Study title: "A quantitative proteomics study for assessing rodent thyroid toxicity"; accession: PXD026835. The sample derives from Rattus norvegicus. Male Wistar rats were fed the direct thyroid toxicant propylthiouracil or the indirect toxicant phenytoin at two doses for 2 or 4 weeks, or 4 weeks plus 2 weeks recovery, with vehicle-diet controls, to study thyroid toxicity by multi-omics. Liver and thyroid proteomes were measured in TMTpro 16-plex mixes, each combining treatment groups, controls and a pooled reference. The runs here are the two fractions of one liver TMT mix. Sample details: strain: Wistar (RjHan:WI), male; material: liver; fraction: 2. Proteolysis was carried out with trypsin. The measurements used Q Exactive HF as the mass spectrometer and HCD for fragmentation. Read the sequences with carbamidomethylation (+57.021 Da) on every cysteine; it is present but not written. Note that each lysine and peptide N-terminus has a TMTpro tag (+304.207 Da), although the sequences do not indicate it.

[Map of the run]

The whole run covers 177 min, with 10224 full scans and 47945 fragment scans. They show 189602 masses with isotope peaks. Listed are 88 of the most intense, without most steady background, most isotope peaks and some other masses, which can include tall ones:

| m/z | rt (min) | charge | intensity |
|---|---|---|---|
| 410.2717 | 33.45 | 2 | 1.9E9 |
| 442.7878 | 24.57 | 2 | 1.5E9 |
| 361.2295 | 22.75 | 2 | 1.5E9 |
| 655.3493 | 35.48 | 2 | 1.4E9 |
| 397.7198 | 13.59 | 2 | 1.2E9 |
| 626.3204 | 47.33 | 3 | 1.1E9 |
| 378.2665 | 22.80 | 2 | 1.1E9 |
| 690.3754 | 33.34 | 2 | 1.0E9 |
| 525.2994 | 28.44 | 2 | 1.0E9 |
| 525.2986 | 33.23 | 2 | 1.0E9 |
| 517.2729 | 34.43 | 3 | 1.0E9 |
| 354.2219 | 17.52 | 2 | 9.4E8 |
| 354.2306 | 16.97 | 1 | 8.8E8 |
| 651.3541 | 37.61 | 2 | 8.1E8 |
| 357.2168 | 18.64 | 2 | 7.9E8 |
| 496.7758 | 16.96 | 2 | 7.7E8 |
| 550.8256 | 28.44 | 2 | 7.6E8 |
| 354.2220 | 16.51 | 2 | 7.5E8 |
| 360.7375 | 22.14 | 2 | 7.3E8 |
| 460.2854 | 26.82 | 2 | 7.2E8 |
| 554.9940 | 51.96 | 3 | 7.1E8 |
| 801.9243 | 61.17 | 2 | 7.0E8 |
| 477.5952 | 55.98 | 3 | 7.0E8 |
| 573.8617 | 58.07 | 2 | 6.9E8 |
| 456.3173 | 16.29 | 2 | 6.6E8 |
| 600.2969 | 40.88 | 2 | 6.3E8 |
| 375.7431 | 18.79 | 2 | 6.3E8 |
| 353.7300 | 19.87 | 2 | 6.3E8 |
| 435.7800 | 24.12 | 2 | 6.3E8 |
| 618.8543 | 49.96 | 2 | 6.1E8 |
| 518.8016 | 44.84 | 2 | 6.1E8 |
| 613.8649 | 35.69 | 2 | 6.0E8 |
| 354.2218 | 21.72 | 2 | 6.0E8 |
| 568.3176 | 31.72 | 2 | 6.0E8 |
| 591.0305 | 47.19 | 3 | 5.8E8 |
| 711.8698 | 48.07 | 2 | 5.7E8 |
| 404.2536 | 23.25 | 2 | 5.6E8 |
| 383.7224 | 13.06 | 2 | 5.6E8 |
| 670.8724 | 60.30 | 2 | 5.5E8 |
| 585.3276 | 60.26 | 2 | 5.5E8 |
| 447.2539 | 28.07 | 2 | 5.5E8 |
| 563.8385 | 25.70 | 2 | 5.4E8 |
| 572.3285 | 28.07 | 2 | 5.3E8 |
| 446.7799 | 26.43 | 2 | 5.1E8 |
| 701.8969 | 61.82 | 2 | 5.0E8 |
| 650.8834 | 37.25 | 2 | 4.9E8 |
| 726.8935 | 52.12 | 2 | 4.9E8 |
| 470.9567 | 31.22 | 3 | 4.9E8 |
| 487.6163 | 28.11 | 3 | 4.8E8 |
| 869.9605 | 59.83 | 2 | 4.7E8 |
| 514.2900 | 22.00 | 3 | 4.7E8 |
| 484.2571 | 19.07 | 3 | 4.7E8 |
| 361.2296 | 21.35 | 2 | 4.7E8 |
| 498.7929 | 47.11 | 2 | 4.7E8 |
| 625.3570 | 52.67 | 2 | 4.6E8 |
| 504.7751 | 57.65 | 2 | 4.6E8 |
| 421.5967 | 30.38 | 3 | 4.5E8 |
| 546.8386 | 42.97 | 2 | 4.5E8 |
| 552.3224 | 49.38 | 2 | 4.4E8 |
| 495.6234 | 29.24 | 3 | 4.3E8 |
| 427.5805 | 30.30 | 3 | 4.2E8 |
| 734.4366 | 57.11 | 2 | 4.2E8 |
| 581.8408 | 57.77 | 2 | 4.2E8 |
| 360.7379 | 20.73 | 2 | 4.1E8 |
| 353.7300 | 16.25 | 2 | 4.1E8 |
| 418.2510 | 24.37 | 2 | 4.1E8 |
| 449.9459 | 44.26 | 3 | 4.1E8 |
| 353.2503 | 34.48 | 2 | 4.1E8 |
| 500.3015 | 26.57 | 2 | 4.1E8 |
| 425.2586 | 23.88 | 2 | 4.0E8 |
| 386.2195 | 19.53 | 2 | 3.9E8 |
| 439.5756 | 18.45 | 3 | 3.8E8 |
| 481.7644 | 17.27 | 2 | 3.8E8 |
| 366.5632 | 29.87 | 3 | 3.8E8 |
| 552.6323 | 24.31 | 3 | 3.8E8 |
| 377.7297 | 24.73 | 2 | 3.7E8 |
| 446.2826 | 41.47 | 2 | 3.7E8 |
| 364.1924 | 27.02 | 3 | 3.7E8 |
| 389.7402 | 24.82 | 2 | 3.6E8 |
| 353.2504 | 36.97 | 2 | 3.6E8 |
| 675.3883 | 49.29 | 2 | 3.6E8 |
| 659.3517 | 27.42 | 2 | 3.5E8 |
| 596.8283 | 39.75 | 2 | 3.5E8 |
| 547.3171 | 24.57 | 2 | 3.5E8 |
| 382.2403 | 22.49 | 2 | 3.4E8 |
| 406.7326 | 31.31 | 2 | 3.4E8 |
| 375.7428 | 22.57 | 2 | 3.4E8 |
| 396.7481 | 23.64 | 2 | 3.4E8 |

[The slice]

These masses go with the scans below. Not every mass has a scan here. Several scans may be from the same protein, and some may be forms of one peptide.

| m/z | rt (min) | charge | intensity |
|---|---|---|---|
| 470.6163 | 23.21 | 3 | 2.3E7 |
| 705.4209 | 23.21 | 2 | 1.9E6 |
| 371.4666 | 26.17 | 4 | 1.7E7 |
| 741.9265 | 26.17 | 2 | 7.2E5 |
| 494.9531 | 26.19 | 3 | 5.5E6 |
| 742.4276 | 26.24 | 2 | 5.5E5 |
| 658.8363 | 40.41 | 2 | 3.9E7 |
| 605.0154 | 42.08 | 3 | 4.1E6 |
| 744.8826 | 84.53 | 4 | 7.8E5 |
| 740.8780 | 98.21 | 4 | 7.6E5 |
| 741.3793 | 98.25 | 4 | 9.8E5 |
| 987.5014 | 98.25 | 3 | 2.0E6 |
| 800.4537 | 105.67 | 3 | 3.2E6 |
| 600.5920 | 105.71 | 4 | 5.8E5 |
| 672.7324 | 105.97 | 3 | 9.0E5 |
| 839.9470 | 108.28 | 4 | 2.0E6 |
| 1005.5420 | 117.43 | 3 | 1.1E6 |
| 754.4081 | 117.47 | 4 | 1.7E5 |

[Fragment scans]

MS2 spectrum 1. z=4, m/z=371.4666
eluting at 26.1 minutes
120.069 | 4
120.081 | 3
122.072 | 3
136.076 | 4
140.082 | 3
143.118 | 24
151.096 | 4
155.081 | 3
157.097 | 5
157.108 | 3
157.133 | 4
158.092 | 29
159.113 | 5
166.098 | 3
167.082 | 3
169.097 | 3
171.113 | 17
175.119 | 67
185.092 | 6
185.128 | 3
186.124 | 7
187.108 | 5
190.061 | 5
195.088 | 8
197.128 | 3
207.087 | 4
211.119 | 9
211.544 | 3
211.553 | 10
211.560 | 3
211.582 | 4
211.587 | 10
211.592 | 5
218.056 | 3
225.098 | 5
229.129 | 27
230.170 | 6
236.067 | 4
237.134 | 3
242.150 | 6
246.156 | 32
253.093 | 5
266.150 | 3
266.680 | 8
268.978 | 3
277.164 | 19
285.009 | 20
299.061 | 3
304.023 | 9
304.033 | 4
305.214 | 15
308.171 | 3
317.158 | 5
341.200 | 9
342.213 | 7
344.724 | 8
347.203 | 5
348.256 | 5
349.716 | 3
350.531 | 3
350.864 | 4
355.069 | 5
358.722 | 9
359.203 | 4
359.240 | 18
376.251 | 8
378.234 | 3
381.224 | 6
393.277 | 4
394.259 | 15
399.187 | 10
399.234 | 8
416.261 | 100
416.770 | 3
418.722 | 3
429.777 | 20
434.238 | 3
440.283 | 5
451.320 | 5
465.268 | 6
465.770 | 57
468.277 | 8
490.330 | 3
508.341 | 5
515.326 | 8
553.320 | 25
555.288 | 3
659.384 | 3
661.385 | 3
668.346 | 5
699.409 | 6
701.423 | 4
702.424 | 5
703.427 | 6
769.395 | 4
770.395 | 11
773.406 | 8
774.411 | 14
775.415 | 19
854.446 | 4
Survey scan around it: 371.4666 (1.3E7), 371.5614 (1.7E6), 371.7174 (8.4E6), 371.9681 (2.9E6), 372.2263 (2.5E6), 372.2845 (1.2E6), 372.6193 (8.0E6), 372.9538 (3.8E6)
ID: ARPSVDHGLAR
Chance of being right: 99%
Fragment ions: 416.261 y4, 175.119 y1, 465.770 b6++, 246.156 y2, 158.092 y1-NH3, 229.129 y2-NH3, 553.320 y5, 143.118 int GL-CO, 277.164 y5++, 359.240 y3, 171.113 int GL, 305.214 intact tag, 399.187 int PSVD, 358.722 b4++, 376.251 b1, 266.680 b2++, 515.326 b2-NH3, 399.234 y4-NH3, 195.088 int HG, 342.213 y3-NH3, 242.150 int GLA, 699.409 b4-NH3, 185.092 int PS, 253.093 int DH, 348.256 a1, 187.108 int SV, 668.346 y6, 159.113 int SV-CO, 225.098 int DH-CO, 157.097 int PS-CO, 157.133 int LA-CO, 854.446 y8, 308.171 int HGL, 167.082 int PS-H2O, 185.128 int LA, 157.108 y1-H2O, 169.097 int SV-H2O, 349.716 b4-H2O++, 418.722 y8-H2O++

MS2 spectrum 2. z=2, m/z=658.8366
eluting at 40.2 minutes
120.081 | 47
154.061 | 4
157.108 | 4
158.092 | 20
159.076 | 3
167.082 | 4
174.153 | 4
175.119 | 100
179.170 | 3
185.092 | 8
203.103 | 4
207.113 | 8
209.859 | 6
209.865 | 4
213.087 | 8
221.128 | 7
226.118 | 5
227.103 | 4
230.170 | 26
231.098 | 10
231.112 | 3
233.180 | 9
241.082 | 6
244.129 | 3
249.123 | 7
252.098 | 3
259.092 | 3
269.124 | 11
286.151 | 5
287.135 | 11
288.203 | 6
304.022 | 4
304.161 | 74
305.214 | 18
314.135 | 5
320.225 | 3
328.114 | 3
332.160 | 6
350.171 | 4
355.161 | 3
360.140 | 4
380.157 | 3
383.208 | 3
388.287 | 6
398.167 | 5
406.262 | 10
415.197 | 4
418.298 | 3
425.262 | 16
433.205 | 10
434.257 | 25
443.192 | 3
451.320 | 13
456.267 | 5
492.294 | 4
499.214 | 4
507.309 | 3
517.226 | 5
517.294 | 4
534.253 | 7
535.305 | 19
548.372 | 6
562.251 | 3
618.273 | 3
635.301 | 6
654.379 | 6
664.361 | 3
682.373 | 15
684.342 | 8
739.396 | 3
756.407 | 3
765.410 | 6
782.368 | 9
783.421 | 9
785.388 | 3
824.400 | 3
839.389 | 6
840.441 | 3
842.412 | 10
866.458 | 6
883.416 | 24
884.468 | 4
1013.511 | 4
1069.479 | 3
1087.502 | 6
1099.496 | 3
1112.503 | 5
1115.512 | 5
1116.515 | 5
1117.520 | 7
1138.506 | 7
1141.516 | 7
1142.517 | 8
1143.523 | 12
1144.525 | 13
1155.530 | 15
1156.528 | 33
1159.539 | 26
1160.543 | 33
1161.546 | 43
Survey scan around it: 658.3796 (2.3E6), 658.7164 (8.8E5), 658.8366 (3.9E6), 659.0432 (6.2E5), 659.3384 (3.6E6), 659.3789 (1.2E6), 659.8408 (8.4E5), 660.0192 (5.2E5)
ID: ETFTTEER
Chance of being right: 99%
Fragment ions: 175.119 y1, 304.161 y2, 120.081 imm F, 434.257 b1, 883.416 y7, 158.092 y1-NH3, 535.305 b2, 305.214 intact tag, 682.373 b3, 287.135 y2-NH3, 406.262 a1, 433.205 y3, 231.098 int TE, 783.421 b4, 782.368 y6, 185.092 int TT-H2O, 213.087 int TE-H2O, 221.128 int TF-CO, 249.123 int TF, 534.253 y4, 765.410 b4-H2O, 241.082 int EE-H2O, 866.458 b5-H2O, 332.160 int TFT-H2O, 654.379 a3, 635.301 y5, 517.226 y4-NH3, 286.151 y2-H2O, 415.197 y3-H2O, 517.294 b2-H2O, 203.103 int TT, 350.171 int TFT, 157.108 y1-H2O, 360.140 int TEE, 1013.511 b6, 884.468 b5, 618.273 y5-NH3, 664.361 b3-H2O, 259.092 int EE, 231.112 int TF-H2O, 507.309 a2

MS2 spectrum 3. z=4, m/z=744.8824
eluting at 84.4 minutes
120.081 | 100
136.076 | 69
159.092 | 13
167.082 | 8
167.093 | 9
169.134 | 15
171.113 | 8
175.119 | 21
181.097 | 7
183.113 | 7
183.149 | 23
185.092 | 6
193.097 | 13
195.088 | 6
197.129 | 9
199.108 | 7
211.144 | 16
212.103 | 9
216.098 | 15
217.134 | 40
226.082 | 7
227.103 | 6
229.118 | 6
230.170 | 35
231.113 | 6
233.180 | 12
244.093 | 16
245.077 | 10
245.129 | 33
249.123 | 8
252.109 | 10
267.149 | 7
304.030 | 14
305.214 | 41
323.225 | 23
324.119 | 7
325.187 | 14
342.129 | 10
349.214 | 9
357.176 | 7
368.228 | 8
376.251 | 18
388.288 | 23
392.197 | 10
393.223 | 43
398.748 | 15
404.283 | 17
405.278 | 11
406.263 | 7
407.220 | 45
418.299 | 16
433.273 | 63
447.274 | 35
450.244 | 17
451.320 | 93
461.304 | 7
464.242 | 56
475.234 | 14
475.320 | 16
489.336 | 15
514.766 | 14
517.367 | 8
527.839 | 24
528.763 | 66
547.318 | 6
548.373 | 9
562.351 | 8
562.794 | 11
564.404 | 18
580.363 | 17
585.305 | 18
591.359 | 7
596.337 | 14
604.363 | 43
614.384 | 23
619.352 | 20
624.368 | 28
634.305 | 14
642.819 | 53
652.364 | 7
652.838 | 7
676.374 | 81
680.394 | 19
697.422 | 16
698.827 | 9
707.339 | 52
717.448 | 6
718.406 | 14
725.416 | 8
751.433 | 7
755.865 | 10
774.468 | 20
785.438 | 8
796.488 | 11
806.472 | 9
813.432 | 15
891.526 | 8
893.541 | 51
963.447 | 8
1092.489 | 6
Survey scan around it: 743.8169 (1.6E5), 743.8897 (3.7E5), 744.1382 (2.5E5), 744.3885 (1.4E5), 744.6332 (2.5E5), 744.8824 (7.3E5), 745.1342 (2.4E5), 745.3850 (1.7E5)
ID: QWGHNELDEPFFTNPVM(+15.99)YK
Chance of being right: 90%
Fragment ions: 120.081 imm F, 451.320 y1, 676.374 b3, 136.076 imm Y, 528.763 b6++, 433.273 b1, 464.242 b5++, 642.819 b8++, 707.339 b9++, 893.541 y5-CH4SO, 407.220 b4++, 305.214 intact tag, 217.134 int PF-CO, 245.129 int PF, 614.384 y2, 619.352 b2, 585.305 b7++, 244.093 int NE, 697.422 y3-CH4SO, 813.432 b4, 169.134 int PV-CO, 216.098 int TN, 634.305 b8-NH3++, 159.092 imm W, 796.488 y4-CH4SO, 405.278 a1, 392.197 int PFF, 252.109 int HN, 755.865 b10++, 245.077 int DE, 342.129 int DEP, 167.093 int GH-CO, 197.129 int PV, 212.103 int NP, 698.827 b9-NH3++, 785.438 a4, 249.123 int FT, 226.082 int NE-H2O, 199.108 int EP-CO, 357.176 int NEL, 591.359 a2, 324.119 int DEP-H2O, 195.088 int GH, 229.118 int LD, 231.113 int FT-H2O, 227.103 int EP

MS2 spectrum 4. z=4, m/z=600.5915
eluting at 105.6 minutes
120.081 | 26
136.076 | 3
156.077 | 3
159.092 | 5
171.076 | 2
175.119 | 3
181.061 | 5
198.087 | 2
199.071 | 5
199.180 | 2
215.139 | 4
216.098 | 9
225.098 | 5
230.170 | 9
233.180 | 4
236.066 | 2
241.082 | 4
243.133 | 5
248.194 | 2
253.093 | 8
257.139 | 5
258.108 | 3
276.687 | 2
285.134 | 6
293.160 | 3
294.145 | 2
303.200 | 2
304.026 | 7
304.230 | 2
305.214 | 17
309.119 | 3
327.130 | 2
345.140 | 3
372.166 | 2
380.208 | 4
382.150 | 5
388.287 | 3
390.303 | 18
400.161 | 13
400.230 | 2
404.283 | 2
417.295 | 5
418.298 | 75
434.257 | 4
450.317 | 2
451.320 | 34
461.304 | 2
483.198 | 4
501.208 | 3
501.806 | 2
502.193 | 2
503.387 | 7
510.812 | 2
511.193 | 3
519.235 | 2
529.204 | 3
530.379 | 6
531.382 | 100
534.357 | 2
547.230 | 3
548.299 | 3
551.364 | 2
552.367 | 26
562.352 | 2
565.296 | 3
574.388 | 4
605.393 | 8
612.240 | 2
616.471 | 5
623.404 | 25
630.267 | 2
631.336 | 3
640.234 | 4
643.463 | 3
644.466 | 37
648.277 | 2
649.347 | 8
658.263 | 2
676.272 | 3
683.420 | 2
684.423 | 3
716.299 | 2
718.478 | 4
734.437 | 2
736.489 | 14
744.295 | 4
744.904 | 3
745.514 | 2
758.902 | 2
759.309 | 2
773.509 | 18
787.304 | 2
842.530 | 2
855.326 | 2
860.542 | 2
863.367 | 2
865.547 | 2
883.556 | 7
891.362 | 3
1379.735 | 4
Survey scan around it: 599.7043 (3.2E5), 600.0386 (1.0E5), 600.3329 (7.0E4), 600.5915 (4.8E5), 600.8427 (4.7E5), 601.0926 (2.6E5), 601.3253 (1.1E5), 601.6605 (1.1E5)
ID: LLLESQEFDHFLATK
Chance of being right: 99%
Fragment ions: 531.382 b2, 418.298 b1, 644.466 b3, 451.320 y1, 120.081 imm F, 552.367 y2, 623.404 y3, 773.509 b4, 390.303 a1, 305.214 intact tag, 736.489 y4, 400.161 int FDH, 216.098 int SQ, 605.393 y3-H2O, 253.093 int DH, 503.387 a2, 883.556 y5, 285.134 int HF, 257.139 int HF-CO, 225.098 int DH-CO, 616.471 a3, 243.133 int LE, 1379.735 b9, 215.139 int LE-CO, 718.478 y4-H2O, 345.140 int ESQ, 258.108 int QE, 529.204 int EFDH, 547.230 int FDHF, 758.902 b10++, 865.547 y5-H2O, 860.542 b5, 276.687 y2++, 327.130 int ESQ-H2O, 510.812 y6++, 745.514 a4, 534.357 y2-H2O, 198.087 int SQ-H2O, 303.200 y3-H2O++, 501.806 y6-H2O++, 842.530 b5-H2O

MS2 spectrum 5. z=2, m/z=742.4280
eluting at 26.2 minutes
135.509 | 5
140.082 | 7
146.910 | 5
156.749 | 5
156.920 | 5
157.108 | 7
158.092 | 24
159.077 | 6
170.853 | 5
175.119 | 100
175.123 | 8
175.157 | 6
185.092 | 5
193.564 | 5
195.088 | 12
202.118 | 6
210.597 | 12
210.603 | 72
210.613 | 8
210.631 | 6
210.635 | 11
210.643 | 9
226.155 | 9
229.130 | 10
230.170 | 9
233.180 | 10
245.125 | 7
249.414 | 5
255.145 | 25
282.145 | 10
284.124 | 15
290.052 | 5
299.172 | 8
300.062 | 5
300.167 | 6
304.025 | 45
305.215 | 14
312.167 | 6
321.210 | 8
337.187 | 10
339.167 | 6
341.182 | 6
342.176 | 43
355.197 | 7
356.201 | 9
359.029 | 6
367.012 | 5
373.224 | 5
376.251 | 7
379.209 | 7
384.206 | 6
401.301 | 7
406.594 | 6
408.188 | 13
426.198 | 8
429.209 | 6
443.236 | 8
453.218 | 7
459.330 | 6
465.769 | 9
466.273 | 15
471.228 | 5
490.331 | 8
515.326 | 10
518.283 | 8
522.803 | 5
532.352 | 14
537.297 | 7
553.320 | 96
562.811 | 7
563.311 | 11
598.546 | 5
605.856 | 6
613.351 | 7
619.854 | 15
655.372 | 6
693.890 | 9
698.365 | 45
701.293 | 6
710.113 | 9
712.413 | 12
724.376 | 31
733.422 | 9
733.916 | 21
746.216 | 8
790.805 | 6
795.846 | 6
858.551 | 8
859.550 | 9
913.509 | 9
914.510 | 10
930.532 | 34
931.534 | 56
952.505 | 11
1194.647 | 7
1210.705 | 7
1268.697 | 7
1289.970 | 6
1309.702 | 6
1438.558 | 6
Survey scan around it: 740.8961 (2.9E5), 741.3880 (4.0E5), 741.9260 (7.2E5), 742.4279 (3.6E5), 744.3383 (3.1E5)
ID: ARPSVDHGLAR at M+1
Chance of being right: 99%
Fragment ions: 175.119 y1, 553.320 y5, 931.534 b6 isotope, 930.532 b6, 158.092 y1-NH3, 466.273 b6++ isotope, 305.215 intact tag, 532.352 b2, 563.311 b8++ isotope, 515.326 b2-NH3, 229.130 y2-NH3, 914.510 b6-NH3 isotope, 465.769 b6++, 913.509 b6-NH3, 562.811 b8++, 157.108 y1-H2O, 379.209 int HGLA, 376.251 b1

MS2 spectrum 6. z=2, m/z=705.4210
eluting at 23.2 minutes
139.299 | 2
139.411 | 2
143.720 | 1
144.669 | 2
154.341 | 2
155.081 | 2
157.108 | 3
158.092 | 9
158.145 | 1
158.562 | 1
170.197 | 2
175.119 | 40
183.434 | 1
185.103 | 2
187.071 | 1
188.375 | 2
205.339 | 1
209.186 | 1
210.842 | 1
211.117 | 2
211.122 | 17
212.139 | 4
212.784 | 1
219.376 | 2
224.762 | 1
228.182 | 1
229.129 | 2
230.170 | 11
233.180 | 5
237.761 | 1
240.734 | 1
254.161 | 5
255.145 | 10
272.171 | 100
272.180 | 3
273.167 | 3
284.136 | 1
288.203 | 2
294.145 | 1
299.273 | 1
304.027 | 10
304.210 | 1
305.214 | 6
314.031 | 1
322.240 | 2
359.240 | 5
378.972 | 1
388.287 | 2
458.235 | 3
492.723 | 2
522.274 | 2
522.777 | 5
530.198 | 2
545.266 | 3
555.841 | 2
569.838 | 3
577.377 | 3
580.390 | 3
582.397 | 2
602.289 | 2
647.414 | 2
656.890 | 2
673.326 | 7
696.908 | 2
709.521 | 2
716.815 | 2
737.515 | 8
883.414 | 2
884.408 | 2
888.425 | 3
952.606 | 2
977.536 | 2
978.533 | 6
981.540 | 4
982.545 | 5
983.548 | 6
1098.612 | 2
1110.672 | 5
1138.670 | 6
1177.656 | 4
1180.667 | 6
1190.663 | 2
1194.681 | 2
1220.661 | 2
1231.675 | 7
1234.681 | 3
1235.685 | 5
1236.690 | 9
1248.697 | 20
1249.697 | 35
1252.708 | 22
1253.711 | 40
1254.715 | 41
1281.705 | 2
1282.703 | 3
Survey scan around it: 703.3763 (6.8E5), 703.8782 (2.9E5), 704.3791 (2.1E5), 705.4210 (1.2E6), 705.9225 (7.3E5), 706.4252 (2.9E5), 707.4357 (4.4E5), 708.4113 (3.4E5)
ID: KAGSGEPR
Chance of being right: 99%
Fragment ions: 272.171 y2, 175.119 y1, 255.145 y2-NH3, 158.092 y1-NH3, 737.515 b1, 673.326 y7, 305.214 intact tag, 1138.670 b6, 254.161 y2-H2O, 1110.672 a6, 458.235 y4, 569.838 b6++, 157.108 y1-H2O, 545.266 y5, 602.289 y6, 696.908 precursor-NH3++, 709.521 a1, 952.606 b4

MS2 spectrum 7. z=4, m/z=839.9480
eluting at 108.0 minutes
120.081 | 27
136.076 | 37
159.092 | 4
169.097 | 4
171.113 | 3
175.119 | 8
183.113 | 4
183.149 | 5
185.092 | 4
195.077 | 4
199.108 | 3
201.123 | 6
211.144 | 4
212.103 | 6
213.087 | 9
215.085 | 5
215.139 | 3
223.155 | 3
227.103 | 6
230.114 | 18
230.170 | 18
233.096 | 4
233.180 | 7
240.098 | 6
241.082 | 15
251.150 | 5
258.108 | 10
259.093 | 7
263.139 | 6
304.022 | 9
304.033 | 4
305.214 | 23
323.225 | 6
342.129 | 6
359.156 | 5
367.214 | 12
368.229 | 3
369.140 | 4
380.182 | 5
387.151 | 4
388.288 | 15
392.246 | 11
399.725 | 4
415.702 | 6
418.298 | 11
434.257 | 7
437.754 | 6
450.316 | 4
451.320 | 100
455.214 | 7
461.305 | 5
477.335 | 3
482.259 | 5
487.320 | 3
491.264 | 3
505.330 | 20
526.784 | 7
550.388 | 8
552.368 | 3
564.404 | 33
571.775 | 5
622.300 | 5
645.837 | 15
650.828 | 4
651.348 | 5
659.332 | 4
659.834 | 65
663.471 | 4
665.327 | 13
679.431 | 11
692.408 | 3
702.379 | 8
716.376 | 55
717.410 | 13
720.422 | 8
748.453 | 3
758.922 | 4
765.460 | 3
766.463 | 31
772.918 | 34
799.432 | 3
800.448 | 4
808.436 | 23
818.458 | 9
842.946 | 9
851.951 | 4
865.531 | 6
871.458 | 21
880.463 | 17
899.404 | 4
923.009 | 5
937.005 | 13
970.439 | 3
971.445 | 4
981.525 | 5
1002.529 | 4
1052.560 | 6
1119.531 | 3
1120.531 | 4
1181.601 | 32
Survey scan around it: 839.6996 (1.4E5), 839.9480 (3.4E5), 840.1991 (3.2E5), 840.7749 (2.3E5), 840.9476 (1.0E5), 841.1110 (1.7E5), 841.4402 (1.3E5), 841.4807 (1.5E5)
ID: SIPDTYAEHLIASGLMTQEEVSDIK at M+1
Chance of being right: 99%
Fragment ions: 451.320 y1, 659.834 b9++, 716.376 b10++, 136.076 imm Y, 772.918 b11++, 564.404 y2, 1181.601 b8, 766.463 y4, 808.436 b12++, 305.214 intact tag, 871.458 b14-H2O++, 505.330 b2, 230.114 int TQ, 880.463 b14++, 241.082 int EE-H2O, 717.410 b4, 937.005 b15++, 679.431 y3, 392.246 b1, 258.108 int QE, 842.946 b13-H2O++, 818.458 b5, 213.087 int PD, 259.093 int EE, 1052.560 b7, 865.531 y5, 212.103 int TQ-H2O, 240.098 int QE-H2O, 981.525 b6, 183.149 int IP-CO, 359.156 int TQE, 251.150 int HL, 215.085 int MT-H2O, 369.140 int QEE-H2O, 233.096 int MT, 650.828 b9-H2O++, 1002.529 b16++, 851.951 b13++, 185.092 int PD-CO, 387.151 int QEE, 800.448 b5-H2O, 211.144 int IP, 171.113 int GL, 799.432 b12-H2O++, 748.453 y4-H2O, 477.335 a2, 223.155 int HL-CO, 487.320 b2-H2O

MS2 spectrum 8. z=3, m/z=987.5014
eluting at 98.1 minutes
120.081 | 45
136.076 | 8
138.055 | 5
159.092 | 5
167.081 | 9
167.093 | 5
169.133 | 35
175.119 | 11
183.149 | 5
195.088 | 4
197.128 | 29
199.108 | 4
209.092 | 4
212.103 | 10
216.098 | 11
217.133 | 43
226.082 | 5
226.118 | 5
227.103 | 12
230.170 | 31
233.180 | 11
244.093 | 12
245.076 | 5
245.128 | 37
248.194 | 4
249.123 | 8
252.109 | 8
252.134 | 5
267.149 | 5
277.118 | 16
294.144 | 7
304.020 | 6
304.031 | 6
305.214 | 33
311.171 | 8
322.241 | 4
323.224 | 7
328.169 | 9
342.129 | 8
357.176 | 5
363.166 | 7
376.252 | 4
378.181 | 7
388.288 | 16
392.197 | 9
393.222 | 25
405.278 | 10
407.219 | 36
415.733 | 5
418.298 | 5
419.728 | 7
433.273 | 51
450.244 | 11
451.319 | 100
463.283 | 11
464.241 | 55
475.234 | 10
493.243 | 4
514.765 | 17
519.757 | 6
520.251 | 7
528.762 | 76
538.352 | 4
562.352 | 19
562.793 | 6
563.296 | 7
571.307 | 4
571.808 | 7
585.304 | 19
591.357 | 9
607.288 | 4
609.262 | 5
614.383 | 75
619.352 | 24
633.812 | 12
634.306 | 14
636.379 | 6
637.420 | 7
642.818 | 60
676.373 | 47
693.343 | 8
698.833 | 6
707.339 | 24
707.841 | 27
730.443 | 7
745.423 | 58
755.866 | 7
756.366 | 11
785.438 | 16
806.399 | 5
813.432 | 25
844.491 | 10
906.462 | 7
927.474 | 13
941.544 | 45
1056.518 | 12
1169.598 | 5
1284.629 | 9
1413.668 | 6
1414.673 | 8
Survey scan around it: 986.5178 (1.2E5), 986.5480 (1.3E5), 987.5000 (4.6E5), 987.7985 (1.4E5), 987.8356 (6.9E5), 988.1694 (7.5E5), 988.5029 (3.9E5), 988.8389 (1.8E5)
Compared with scan 3, this peptide measures about 16.02 Da lighter. Recurring here: that scan's b5++, b6++, b7++, b8++, b9++, b10++, y1 and y2.
ID: QWGHNELDEPFFTNPVMYK
Chance of being right: 99%
Fragment ions: 451.319 y1, 528.762 b6++, 614.383 y2, 642.818 b8++, 745.423 y3, 464.241 b5++, 433.273 b1, 676.373 b3, 941.544 y5, 120.081 imm F, 217.133 int PF-CO, 245.128 int PF, 407.219 b4++, 169.133 int PV-CO, 305.214 intact tag, 197.128 int PV, 707.841 b9++ isotope, 813.432 b4, 619.352 b2, 707.339 b9++, 585.304 b7++, 785.438 a4, 634.306 b8-NH3++, 927.474 b5, 227.103 int EP, 244.093 int NE, 633.812 b8-H2O++, 1056.518 b6, 756.366 b10++ isotope, 216.098 int TN, 844.491 y4, 212.103 int NP, 405.278 a1, 1284.629 b8, 328.169 int PVM, 392.197 int PFF, 591.357 a2, 252.109 int HN, 1414.673 b9 isotope, 311.171 int NPV, 249.123 int FT, 342.129 int DEP, 136.076 imm Y, 755.866 b10++, 363.166 int FTN, 520.251 b6-NH3++, 1413.668 b9, 519.757 b6-H2O++, 245.076 int DE, 357.176 int NEL, 167.093 int GH-CO, 159.092 imm W, 226.082 int NE-H2O, 1169.598 b7, 195.088 int GH, 199.108 int EP-CO, 493.243 int PFFT, 607.288 int PFFTN, 209.092 int EP-H2O

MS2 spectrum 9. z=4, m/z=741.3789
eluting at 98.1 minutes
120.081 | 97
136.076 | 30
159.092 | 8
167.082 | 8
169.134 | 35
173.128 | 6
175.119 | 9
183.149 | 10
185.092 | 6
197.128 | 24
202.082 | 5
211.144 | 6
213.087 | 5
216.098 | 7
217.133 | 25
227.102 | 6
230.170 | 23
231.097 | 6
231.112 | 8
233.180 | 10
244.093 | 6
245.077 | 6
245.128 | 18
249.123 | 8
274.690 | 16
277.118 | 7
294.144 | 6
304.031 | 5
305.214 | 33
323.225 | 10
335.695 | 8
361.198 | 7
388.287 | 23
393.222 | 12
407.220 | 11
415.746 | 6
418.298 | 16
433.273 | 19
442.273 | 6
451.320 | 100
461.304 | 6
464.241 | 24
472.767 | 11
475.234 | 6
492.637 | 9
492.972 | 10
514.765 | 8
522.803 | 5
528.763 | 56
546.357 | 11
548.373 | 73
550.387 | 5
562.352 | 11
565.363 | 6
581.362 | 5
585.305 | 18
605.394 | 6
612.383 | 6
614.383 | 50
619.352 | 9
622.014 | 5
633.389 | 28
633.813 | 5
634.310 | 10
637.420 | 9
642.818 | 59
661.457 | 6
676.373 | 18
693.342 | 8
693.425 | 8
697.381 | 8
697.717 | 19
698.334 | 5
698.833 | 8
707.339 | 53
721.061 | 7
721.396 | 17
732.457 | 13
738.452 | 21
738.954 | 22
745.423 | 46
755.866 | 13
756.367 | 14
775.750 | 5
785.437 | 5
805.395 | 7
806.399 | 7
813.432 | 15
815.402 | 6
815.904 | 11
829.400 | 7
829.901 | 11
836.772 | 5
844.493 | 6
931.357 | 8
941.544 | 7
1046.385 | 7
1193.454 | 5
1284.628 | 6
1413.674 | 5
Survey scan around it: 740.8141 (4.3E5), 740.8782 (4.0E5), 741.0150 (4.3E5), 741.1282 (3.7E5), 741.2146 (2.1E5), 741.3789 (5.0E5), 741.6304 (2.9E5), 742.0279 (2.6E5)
ID: QWGHNELDEPFFTNPVMYK at M+2
Chance of being right: 98%
Fragment ions: 451.320 y1, 120.081 imm F, 642.818 b8++, 528.763 b6++, 707.339 b9++, 614.383 y2, 745.423 y3, 169.134 int PV-CO, 305.214 intact tag, 136.076 imm Y, 217.133 int PF-CO, 464.241 b5++, 197.128 int PV, 433.273 b1, 676.373 b3, 585.305 b7++, 245.128 int PF, 813.432 b4, 756.367 b10++ isotope, 755.866 b10++, 407.220 b4++, 829.901 b11++ isotope, 634.310 b8-NH3++, 619.352 b2, 159.092 imm W, 249.123 int FT, 698.833 b9-NH3++, 231.112 int FT-H2O, 216.098 int TN, 941.544 y5, 829.400 b11++, 244.093 int NE, 1284.628 b8, 844.493 y4, 227.102 int EP, 245.077 int DE, 698.334 b9-H2O++, 1413.674 b9, 785.437 a4, 633.813 b8-H2O++

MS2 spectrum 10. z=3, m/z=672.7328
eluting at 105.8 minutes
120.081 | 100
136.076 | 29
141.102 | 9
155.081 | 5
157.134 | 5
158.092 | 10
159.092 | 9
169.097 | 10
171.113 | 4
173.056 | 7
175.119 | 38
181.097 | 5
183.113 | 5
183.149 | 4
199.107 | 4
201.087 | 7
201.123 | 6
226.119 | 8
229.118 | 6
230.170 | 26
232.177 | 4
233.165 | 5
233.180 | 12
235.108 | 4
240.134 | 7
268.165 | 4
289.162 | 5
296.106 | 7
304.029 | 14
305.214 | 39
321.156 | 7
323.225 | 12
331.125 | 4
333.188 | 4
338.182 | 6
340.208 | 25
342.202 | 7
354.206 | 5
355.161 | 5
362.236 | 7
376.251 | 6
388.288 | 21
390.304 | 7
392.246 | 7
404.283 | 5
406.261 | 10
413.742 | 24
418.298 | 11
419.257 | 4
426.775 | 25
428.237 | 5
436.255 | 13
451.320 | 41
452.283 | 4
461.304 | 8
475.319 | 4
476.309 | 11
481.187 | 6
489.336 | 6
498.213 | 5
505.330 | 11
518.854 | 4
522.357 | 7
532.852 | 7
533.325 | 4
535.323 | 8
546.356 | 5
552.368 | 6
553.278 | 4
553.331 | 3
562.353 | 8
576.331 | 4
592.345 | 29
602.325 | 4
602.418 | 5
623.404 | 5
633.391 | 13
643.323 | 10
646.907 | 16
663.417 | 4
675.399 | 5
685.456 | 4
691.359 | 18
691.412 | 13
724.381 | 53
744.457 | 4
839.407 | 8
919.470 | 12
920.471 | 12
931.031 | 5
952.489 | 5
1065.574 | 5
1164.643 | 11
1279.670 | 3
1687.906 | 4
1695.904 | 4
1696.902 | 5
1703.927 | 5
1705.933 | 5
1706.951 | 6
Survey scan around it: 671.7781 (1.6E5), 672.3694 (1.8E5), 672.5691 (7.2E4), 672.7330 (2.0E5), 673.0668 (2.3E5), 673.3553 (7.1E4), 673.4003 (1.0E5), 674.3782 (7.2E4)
ID: KDVIIDLLCYR
Chance of being right: 99%
Fragment ions: 724.381 y5, 305.214 intact tag, 175.119 y1, 136.076 imm Y, 426.775 b2++, 646.907 b6++, 1164.643 y9, 476.309 b3++, 158.092 y1-NH3, 839.407 y6, 342.202 int IID, 321.156 y2-NH3, 532.852 b4++, 481.187 y3-NH3, 338.182 y2, 498.213 y3, 952.489 y7, 1065.574 y8, 1279.670 y10

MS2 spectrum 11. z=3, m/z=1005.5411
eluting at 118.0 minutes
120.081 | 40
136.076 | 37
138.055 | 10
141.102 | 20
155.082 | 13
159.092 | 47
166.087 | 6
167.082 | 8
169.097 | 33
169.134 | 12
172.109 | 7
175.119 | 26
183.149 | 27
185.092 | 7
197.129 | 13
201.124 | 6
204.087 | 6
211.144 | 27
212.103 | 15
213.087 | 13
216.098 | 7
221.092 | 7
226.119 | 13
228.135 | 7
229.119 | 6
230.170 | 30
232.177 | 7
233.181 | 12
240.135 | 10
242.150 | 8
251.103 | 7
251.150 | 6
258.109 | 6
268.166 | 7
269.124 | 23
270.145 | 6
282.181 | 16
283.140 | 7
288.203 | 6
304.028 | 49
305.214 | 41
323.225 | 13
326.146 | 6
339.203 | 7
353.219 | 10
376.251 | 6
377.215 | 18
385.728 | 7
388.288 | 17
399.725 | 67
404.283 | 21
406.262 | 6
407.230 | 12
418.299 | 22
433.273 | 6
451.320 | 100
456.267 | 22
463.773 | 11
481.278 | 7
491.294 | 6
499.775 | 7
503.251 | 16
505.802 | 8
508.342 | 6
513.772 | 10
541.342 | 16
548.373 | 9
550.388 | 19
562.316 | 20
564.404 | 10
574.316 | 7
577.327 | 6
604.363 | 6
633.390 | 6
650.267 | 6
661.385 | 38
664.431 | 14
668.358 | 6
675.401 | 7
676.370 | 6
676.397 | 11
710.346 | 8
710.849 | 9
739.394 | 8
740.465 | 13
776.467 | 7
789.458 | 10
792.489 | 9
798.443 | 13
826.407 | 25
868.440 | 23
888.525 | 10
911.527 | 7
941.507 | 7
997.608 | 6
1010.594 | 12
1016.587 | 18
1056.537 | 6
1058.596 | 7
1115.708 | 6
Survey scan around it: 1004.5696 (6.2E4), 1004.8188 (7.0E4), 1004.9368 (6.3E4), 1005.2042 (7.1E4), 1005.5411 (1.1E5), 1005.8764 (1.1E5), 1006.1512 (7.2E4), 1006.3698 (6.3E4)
ID: WQGLVQPAACVTTWDTGVPLELLR
Chance of being right: 90%
Fragment ions: 159.092 imm W, 305.214 intact tag, 175.119 y1, 1016.587 b6, 740.465 y6, 888.525 b5, 789.458 b4, 997.608 y9, 491.294 b1, 288.203 y2, 676.370 b3

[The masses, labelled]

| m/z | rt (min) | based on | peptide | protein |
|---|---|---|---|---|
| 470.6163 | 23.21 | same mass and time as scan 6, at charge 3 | KAGSGEPR | Dhtkd1 |
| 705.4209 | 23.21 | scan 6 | KAGSGEPR | Dhtkd1 |
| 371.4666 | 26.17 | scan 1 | ARPSVDHGLAR | Dhtkd1 |
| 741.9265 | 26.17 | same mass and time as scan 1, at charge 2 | ARPSVDHGLAR | Dhtkd1 |
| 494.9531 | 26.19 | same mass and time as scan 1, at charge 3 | ARPSVDHGLAR | Dhtkd1 |
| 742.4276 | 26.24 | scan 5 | ARPSVDHGLAR at M+1 | Dhtkd1 |
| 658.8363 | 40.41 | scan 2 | ETFTTEER | Dhtkd1 |
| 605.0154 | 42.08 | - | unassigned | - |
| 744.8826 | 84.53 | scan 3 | QWGHNELDEPFFTNPVM(+15.99)YK | Dhtkd1 |
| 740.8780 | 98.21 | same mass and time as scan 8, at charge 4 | QWGHNELDEPFFTNPVMYK | Dhtkd1 |
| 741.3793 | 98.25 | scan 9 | QWGHNELDEPFFTNPVMYK at M+2 | Dhtkd1 |
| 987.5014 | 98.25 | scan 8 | QWGHNELDEPFFTNPVMYK | Dhtkd1 |
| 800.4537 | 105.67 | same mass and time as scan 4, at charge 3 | LLLESQEFDHFLATK | Dhtkd1 |
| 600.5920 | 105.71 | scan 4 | LLLESQEFDHFLATK | Dhtkd1 |
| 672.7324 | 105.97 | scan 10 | KDVIIDLLCYR | Dhtkd1 |
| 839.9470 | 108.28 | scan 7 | SIPDTYAEHLIASGLMTQEEVSDIK at M+1 | Dhtkd1 |
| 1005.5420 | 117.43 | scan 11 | WQGLVQPAACVTTWDTGVPLELLR | Dhtkd1 |
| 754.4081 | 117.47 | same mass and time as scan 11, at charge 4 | WQGLVQPAACVTTWDTGVPLELLR | Dhtkd1 |

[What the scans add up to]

- Scans 1, 2, 3, 4, 5, 6, 7, 8, 9, 10 and 11: 8 peptides of 2-oxoadipate dehydrogenase complex component E1 (Dhtkd1, Q4KLP0). These scans cover residues 37-44, 48-58, 156-163, 169-183, 421-450, 457-481 and 509-532 of its 920 residues.